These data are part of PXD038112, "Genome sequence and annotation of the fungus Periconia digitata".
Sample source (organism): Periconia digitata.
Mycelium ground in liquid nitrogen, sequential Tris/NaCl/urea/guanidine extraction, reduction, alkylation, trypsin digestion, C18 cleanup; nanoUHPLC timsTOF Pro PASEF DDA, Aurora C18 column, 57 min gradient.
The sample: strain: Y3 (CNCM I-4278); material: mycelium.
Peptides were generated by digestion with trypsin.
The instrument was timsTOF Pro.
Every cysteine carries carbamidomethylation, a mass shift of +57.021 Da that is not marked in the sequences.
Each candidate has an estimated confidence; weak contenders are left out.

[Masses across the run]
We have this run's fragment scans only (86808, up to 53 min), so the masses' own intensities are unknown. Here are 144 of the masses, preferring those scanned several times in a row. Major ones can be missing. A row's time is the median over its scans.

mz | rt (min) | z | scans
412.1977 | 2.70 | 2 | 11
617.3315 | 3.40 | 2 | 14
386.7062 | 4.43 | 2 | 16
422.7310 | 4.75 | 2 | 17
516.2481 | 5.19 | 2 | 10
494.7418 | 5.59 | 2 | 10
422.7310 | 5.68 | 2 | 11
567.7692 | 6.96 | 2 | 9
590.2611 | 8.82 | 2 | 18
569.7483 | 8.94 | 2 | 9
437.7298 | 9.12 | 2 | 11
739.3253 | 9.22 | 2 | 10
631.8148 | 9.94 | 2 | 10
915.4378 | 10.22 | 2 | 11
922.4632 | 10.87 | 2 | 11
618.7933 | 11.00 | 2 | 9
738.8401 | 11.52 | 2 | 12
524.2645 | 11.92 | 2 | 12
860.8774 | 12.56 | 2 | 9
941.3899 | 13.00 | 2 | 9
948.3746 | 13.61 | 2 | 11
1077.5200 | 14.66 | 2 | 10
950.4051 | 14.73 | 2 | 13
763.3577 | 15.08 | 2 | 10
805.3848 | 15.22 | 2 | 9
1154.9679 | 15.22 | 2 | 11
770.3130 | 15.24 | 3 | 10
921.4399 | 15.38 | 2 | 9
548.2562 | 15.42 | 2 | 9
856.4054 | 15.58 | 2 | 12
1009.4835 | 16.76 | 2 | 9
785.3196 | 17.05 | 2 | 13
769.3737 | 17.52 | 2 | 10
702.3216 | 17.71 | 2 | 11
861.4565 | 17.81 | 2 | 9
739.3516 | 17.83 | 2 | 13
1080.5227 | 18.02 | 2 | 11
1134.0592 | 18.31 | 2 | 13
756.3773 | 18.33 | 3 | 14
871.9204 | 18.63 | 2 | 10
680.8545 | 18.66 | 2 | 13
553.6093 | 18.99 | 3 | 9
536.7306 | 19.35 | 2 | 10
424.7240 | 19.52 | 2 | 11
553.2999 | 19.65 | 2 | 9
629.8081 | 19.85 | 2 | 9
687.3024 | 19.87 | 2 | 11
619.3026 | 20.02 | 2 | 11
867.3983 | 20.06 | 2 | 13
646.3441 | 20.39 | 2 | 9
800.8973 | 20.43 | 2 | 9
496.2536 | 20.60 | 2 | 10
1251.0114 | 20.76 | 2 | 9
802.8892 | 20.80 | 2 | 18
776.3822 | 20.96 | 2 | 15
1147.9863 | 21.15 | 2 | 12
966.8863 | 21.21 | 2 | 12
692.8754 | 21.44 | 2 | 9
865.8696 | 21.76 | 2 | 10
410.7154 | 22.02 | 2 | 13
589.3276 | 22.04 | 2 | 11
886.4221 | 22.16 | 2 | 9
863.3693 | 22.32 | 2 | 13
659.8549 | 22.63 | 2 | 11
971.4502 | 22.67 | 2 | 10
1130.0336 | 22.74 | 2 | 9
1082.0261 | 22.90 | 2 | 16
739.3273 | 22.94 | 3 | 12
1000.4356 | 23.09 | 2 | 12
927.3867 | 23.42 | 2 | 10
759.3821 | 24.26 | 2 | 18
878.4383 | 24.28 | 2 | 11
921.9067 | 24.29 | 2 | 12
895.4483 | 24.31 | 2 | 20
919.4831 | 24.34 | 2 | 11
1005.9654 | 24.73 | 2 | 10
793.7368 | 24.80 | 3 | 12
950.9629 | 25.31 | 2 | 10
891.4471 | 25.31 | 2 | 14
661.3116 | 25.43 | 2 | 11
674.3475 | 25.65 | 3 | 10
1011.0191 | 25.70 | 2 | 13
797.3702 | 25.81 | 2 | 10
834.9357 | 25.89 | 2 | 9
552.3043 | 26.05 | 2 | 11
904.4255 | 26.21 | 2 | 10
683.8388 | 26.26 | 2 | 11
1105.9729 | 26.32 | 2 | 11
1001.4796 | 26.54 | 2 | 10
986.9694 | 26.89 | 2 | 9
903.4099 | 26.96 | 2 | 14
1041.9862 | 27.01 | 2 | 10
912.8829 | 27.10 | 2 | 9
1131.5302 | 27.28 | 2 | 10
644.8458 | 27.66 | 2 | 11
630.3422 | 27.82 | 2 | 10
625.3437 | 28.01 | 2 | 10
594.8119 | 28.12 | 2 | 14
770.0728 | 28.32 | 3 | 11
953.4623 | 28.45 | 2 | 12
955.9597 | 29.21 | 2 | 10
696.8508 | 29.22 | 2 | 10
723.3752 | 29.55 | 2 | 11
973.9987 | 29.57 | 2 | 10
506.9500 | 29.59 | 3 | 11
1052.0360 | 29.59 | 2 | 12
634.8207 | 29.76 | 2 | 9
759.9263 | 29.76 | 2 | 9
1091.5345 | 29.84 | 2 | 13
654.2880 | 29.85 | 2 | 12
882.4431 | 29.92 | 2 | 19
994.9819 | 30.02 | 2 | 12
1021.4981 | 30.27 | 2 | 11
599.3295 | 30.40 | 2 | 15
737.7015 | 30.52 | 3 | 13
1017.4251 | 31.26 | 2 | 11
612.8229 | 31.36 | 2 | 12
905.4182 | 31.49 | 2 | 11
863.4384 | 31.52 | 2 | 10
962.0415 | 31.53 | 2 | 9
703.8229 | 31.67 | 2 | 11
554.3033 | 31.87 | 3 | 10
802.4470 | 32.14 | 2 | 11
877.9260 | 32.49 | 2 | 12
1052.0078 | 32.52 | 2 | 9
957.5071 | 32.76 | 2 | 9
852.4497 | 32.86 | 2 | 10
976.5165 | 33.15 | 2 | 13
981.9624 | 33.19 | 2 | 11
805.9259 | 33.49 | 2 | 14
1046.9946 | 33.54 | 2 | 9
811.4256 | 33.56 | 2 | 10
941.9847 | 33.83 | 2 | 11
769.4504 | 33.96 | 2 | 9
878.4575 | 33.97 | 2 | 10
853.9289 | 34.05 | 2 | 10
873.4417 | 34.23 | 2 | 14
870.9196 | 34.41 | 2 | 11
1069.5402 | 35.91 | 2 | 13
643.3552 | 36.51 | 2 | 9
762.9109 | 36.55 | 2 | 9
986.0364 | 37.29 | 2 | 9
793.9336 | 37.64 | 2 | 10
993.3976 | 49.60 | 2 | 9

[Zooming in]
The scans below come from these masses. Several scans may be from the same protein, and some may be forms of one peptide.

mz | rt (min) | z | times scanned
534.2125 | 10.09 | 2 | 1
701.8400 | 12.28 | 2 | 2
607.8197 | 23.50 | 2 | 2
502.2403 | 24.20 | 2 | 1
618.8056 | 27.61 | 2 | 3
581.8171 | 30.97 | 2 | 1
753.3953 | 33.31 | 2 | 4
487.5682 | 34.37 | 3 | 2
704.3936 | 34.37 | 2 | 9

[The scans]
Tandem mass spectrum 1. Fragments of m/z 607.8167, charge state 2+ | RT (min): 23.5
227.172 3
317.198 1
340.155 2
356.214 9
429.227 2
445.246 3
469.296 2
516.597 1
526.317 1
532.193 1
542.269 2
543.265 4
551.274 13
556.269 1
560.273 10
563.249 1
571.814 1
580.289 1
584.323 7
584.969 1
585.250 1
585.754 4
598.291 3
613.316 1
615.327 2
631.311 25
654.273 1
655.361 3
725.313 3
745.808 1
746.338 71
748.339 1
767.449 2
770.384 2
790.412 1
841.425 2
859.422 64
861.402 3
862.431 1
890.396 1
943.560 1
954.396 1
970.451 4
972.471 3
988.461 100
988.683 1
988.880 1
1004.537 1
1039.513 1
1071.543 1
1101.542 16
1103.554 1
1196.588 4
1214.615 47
Candidate peptides:
  ILELDADQAAR, very high, 99%
Protein: SGF29 C-terminal domain-containing protein (PDIGIT_LOCUS5716, A0A9W4UAK1)
Annotated peaks:
445.246	y4
560.273	y5
631.311	y6
746.338	y7
859.422	y8
988.461	y9
1101.542	y10
551.274	y10++
227.172	b2
356.214	b3
469.296	b4
584.323	b5
655.361	b6
770.384	b7
542.269	y5-H2O
970.451	y9-H2O

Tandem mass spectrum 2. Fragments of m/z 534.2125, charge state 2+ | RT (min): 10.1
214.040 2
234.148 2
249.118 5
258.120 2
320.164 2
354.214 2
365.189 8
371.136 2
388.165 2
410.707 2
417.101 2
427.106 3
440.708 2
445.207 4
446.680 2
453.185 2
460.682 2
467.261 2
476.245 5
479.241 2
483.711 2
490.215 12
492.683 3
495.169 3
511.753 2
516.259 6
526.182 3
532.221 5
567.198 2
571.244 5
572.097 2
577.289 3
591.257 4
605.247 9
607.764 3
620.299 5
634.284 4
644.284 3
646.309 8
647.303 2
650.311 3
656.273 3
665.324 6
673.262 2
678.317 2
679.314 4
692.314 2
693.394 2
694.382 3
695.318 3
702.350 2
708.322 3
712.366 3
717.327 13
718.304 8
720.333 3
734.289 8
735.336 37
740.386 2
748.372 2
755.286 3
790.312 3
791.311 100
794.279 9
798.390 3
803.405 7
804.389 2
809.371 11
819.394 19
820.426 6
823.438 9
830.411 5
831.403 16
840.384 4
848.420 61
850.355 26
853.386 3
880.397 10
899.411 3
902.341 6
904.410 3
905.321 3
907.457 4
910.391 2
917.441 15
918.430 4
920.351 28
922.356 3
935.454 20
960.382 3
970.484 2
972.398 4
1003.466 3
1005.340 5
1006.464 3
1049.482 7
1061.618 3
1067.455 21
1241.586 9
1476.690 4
Candidate peptides:
  FEGEDEADR, moderate, 70%
  none of these, very low, 30%
Protein: SGF29 C-terminal domain-containing protein (PDIGIT_LOCUS5716, A0A9W4UAK1), if the peptide is right
Annotated peaks:
605.247	y5
734.289	y6
791.311	y7
920.351	y8
460.682	y8++
902.341	y8-H2O
249.118	a2

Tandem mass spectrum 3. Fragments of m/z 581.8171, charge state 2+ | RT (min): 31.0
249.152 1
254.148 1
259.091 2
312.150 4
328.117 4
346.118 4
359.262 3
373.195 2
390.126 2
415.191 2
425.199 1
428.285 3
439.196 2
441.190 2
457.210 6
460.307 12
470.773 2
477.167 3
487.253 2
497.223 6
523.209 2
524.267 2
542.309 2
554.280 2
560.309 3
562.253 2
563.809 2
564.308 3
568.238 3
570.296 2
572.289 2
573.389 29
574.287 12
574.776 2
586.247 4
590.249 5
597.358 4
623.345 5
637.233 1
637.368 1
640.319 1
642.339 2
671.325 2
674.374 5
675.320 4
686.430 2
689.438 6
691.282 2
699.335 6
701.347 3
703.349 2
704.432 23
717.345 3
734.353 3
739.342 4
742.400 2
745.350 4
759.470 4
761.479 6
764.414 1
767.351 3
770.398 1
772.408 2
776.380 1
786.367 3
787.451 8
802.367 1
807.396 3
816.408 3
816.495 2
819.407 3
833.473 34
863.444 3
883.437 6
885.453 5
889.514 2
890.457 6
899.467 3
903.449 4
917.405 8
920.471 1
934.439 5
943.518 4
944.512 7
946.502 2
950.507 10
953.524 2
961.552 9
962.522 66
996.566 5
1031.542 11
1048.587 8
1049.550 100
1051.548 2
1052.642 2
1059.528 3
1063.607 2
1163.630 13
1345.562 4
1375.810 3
Candidate peptides:
  LSEEMLTLVK, very high, 99%
Protein: SGF29 C-terminal domain-containing protein (PDIGIT_LOCUS5716, A0A9W4UAK1)
Annotated peaks:
359.262	y3
460.307	y4
573.389	y5
704.432	y6
833.473	y7
962.522	y8
1049.550	y9
590.249	b5
686.430	y6-H2O
944.512	y8-H2O
1031.542	y9-H2O
312.150	b3-H2O
441.190	b4-H2O
786.367	b7-H2O
899.467	b8-H2O
562.253	a5
259.091	int(EE)

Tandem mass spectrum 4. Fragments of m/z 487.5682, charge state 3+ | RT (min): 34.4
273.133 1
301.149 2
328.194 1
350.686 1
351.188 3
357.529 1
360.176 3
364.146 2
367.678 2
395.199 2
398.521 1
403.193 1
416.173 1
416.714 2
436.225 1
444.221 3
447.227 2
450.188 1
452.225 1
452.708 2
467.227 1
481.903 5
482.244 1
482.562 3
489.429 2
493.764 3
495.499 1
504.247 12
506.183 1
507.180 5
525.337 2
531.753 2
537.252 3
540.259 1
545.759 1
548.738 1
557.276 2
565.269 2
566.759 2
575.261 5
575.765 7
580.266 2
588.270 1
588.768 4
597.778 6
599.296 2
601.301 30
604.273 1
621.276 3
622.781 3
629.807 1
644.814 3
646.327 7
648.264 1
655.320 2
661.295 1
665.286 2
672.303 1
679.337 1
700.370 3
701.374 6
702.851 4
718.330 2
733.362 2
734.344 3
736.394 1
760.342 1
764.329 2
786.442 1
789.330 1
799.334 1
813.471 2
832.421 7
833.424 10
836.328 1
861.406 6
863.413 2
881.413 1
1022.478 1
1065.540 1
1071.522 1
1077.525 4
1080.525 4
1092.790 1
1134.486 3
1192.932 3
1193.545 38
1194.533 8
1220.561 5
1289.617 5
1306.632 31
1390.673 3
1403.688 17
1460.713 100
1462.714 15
Candidate peptides:
  GPIDVLLVPGGGGTR, carrying an iron(III) ion in place of three protons (+52.911 Da) at an undetermined site, high, 90%
Protein: DJ-1/PfpI domain-containing protein (PDIGIT_LOCUS3935, A0A9W4XGD2)
Annotated peaks:
447.227	y5
504.247	y6
601.301	y7
700.370	y8
350.686	y8++
813.471	y9
1193.545	y12
398.521	y12+++
1306.632	y13
1403.688	y14
648.264	b6
1071.522	b11
588.270	y12-H2O++
588.768	y12-NH3++
1289.617	y13-NH3
644.814	y13-H2O++
481.903	prec-NH3+++

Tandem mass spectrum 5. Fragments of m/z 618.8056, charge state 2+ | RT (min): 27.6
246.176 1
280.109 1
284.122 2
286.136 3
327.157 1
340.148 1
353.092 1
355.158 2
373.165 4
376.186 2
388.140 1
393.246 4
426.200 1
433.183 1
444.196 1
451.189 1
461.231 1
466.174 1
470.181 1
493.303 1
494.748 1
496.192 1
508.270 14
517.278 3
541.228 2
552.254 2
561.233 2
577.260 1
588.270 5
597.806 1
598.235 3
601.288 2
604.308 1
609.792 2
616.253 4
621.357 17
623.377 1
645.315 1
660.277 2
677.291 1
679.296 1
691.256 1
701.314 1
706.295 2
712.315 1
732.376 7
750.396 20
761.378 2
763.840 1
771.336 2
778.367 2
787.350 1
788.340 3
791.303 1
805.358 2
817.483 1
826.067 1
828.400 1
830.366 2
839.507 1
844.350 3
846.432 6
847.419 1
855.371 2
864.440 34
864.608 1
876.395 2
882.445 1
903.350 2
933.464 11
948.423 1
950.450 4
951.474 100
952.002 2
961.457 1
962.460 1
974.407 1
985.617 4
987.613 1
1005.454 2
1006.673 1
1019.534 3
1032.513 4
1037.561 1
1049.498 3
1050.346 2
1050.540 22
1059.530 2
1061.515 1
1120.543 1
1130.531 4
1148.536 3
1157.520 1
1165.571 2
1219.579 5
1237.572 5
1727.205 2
Candidate peptides:
  ADVSNEIDFVK, very high, 99%
Protein: DJ-1/PfpI domain-containing protein (PDIGIT_LOCUS3935, A0A9W4XGD2)
Annotated peaks:
246.176	y2
393.246	y3
508.270	y4
621.357	y5
750.396	y6
864.440	y7
951.474	y8
1050.540	y9
1165.571	y10
286.136	b3
373.165	b4
616.253	b6
844.350	b8
732.376	y6-H2O
846.432	y7-H2O
847.419	y7-NH3
933.464	y8-H2O
1032.513	y9-H2O
1148.536	y10-NH3
355.158	b4-H2O
470.181	b5-NH3
598.235	b6-H2O
712.315	b7-NH3
974.407	b9-NH3
609.792	prec-H2O++
376.186	int(IDF)

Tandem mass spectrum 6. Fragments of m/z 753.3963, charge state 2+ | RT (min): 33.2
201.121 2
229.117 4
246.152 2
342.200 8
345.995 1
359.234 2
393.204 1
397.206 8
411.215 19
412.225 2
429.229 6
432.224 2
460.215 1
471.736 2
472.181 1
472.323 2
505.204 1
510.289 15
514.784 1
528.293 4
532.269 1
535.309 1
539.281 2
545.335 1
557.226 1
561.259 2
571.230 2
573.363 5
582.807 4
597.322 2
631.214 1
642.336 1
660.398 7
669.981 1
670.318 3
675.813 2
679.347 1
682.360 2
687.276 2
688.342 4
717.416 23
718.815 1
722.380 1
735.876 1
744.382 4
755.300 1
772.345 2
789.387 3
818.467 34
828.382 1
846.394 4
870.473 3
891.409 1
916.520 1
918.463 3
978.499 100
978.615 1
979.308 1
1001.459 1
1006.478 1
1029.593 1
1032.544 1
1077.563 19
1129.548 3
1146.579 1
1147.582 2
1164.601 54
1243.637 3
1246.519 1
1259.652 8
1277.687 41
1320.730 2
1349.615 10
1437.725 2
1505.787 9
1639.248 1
Candidate peptides:
  DIISVCTGSTILAR, very high, 99%
Protein: DJ-1/PfpI domain-containing protein (PDIGIT_LOCUS3935, A0A9W4XGD2)
Annotated peaks:
246.152	y2
359.234	y3
472.323	y4
573.363	y5
660.398	y6
717.416	y7
818.467	y8
978.499	y9
1077.563	y10
539.281	y10++
1164.601	y11
582.807	y11++
1277.687	y12
229.117	b2
342.200	b3
429.229	b4
528.293	b5
688.342	b6
789.387	b7
846.394	b8
1147.582	b11
1146.579	y11-H2O
1259.652	y12-H2O
411.215	b4-H2O
510.289	b5-H2O
670.318	b6-H2O
828.382	b8-H2O
1129.548	b11-H2O
201.121	a2
744.382	prec-H2O++
1505.787	prec

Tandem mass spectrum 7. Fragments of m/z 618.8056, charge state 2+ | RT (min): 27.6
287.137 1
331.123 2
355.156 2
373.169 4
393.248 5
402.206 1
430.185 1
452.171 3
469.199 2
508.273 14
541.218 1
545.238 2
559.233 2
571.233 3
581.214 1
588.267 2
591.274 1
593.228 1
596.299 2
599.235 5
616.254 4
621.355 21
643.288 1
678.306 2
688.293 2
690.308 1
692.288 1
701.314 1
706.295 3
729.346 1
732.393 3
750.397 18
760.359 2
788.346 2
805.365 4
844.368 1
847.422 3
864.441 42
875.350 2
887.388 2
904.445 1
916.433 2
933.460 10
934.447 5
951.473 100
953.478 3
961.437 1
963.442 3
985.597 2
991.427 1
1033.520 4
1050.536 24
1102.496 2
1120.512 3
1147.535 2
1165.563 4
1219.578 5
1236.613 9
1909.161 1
The same precursor as scan 5 and at about the same time. Shared peaks include that scan's y3, y4, y5, y6, y7, y8, y9 and y10.
Candidate peptides:
  ADVSNEIDFVK, very high, 99%
Protein: DJ-1/PfpI domain-containing protein (PDIGIT_LOCUS3935, A0A9W4XGD2)
Annotated peaks:
393.248	y3
508.273	y4
621.355	y5
750.397	y6
864.441	y7
951.473	y8
1050.536	y9
1165.563	y10
373.169	b4
616.254	b6
729.346	b7
844.368	b8
991.427	b9
732.393	y6-H2O
847.422	y7-NH3
933.460	y8-H2O
934.447	y8-NH3
1033.520	y9-NH3
355.156	b4-H2O
469.199	b5-H2O
599.235	b6-NH3
331.123	int(SNE)

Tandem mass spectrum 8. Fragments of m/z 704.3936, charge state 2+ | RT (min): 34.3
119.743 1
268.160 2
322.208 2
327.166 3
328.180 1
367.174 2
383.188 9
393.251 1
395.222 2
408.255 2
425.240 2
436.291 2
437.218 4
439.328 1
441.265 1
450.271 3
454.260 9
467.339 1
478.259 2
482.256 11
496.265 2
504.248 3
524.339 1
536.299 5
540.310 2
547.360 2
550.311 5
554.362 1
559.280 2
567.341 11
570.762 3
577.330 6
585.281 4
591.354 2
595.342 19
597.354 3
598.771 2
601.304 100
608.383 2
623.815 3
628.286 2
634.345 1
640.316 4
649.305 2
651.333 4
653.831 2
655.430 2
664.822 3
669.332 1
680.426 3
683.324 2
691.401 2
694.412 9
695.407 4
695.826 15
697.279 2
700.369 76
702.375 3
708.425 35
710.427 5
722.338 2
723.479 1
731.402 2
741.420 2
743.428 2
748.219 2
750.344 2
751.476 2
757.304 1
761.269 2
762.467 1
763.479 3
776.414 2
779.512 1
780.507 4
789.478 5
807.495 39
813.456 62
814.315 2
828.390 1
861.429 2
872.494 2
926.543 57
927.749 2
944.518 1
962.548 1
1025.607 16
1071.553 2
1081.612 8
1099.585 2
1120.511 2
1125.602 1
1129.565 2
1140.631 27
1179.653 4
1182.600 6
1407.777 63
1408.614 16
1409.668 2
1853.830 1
Against scan 4, the neutral mass is about 52.91 Da lighter. The peaks in common include scan 4's y6, y7, y8 and y9. Moved by the same mass: scan 4's b6 to 595.342, y12 to 1140.631.
Candidate peptides:
  GPIDVLLVPGGGGTR, very high, 99%
Protein: DJ-1/PfpI domain-containing protein (PDIGIT_LOCUS3935, A0A9W4XGD2)
Annotated peaks:
504.248	y6
601.304	y7
700.369	y8
813.456	y9
926.543	y10
1025.607	y11
1140.631	y12
268.160	b3
383.188	b4
482.256	b5
595.342	b6
708.425	b7
807.495	b8
577.330	b6-H2O
789.478	b8-H2O
454.260	a5
680.426	a7
425.240	int(PIDV)
441.265	int(IDVL)

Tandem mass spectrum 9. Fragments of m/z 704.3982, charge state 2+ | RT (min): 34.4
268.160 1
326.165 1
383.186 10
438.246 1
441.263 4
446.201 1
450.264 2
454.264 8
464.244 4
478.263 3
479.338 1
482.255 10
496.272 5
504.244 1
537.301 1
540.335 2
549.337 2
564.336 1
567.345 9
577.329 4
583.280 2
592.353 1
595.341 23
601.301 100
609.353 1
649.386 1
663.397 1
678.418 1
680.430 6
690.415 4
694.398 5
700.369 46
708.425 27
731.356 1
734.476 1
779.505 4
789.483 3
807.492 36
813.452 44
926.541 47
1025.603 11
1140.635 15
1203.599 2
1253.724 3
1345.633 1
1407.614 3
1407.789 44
The same precursor as scan 8 and at about the same time. The peaks in common include scan 8's b8, y6, y7, y8, y9, y10, y11 and y12.
Candidate peptides:
  GPIDVLLVPGGGGTR, very high, 99%
Protein: DJ-1/PfpI domain-containing protein (PDIGIT_LOCUS3935, A0A9W4XGD2)
Annotated peaks:
504.244	y6
601.301	y7
700.369	y8
813.452	y9
926.541	y10
1025.603	y11
1140.635	y12
1253.724	y13
383.186	b4
482.255	b5
595.341	b6
708.425	b7
807.492	b8
464.244	b5-H2O
577.329	b6-H2O
690.415	b7-H2O
789.483	b8-H2O
454.264	a5
567.345	a6
680.430	a7
1407.789	prec

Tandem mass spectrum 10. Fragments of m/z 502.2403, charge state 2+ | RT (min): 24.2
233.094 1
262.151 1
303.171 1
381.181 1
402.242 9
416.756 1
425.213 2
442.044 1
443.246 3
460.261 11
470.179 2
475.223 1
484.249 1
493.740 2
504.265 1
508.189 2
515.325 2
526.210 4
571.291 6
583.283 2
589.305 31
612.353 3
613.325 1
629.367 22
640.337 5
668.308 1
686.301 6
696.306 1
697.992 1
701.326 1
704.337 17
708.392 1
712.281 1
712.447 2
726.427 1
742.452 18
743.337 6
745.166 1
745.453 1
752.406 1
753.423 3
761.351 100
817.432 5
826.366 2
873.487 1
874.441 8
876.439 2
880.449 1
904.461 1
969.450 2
Candidate peptides:
  ELGDEWVR, very high, 99%
Protein: SGF29 C-terminal domain-containing protein (PDIGIT_LOCUS5716, A0A9W4UAK1)
Annotated peaks:
460.261	y3
589.305	y4
704.337	y5
761.351	y6
381.181	y6++
874.441	y7
443.246	y3-NH3
571.291	y4-H2O
743.337	y6-H2O
526.210	b5-H2O
712.281	b6-H2O
493.740	prec-NH3++
Probably mixed in: EMLNLVQR/2 at m/z 501.77, with y3 402.242, y4 515.325, y5 629.367, y6 742.452, y7 873.487

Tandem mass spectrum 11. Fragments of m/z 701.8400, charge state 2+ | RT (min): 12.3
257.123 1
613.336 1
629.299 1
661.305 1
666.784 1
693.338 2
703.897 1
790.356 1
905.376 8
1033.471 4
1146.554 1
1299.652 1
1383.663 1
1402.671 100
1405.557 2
Candidate peptides:
  AGQLKDEIDEER, high, 90%
Protein: SGF29 C-terminal domain-containing protein (PDIGIT_LOCUS5716, A0A9W4UAK1)
Annotated peaks:
661.305	y5
790.356	y6
905.376	y7
1033.471	y8
1146.554	y9
257.123	b3
613.336	b6
629.299	y10-NH3++
693.338	prec-NH3++
1402.671	prec

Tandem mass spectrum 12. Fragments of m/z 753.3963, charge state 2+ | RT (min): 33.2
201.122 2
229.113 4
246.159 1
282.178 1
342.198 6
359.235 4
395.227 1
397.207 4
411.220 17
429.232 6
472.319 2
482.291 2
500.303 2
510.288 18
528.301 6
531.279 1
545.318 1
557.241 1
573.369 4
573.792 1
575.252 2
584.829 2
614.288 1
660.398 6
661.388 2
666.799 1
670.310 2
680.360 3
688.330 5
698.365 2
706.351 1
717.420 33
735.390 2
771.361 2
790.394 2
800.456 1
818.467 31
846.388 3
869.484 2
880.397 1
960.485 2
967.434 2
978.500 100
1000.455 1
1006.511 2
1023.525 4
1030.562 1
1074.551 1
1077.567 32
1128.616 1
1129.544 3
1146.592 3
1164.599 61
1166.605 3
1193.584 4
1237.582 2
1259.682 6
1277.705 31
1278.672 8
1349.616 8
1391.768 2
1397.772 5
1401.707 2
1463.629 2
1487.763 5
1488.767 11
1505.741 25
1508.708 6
The same precursor as scan 6 and at about the same time. Shared peaks include that scan's y4, y5, y6, y7, y8, y9, y10 and y11.
Candidate peptides:
  DIISVCTGSTILAR, very high, 99%
Protein: DJ-1/PfpI domain-containing protein (PDIGIT_LOCUS3935, A0A9W4XGD2)
Annotated peaks:
246.159	y2
359.235	y3
472.319	y4
573.369	y5
660.398	y6
717.420	y7
818.467	y8
978.500	y9
1077.567	y10
1164.599	y11
229.113	b2
342.198	b3
429.232	b4
528.301	b5
688.330	b6
846.388	b8
800.456	y8-H2O
960.485	y9-H2O
1146.592	y11-H2O
573.792	y11-H2O++
1259.682	y12-H2O
411.220	b4-H2O
510.288	b5-H2O
670.310	b6-H2O
771.361	b7-H2O
1129.544	b11-H2O
201.122	a2
500.303	a5

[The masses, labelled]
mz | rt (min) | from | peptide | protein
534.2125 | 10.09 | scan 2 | FEGEDEADR (uncertain) | SGF29 C-terminal domain-containing protein (A0A9W4UAK1), if the peptide is right
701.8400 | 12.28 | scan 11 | AGQLKDEIDEER | SGF29 C-terminal domain-containing protein (A0A9W4UAK1)
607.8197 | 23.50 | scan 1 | ILELDADQAAR | SGF29 C-terminal domain-containing protein (A0A9W4UAK1)
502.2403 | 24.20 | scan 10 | ELGDEWVR | SGF29 C-terminal domain-containing protein (A0A9W4UAK1)
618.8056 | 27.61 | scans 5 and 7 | ADVSNEIDFVK | DJ-1/PfpI domain-containing protein (A0A9W4XGD2)
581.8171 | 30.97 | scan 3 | LSEEMLTLVK | SGF29 C-terminal domain-containing protein (A0A9W4UAK1)
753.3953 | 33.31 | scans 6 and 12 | DIISVCTGSTILAR | DJ-1/PfpI domain-containing protein (A0A9W4XGD2)
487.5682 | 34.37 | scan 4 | GPIDVLLVPGGGGTR with an iron(III) ion in place of three protons (+52.911 Da) (unlocalised) | DJ-1/PfpI domain-containing protein (A0A9W4XGD2)
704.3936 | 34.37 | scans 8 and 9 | GPIDVLLVPGGGGTR | DJ-1/PfpI domain-containing protein (A0A9W4XGD2)

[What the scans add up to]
- Scans 1, 3, 10 and 11: 4 peptides of SGF29 C-terminal domain-containing protein (PDIGIT_LOCUS5716, A0A9W4UAK1). These scans cover residues 9-20, 47-57, 82-91 and 345-352 of its 377 residues. Scan 2 may belong here too.
- Scans 4, 5, 6, 7, 8, 9 and 12: 3 peptides of DJ-1/PfpI domain-containing protein (PDIGIT_LOCUS3935, A0A9W4XGD2). These scans cover residues 134-159 and 167-180 of its 280 residues.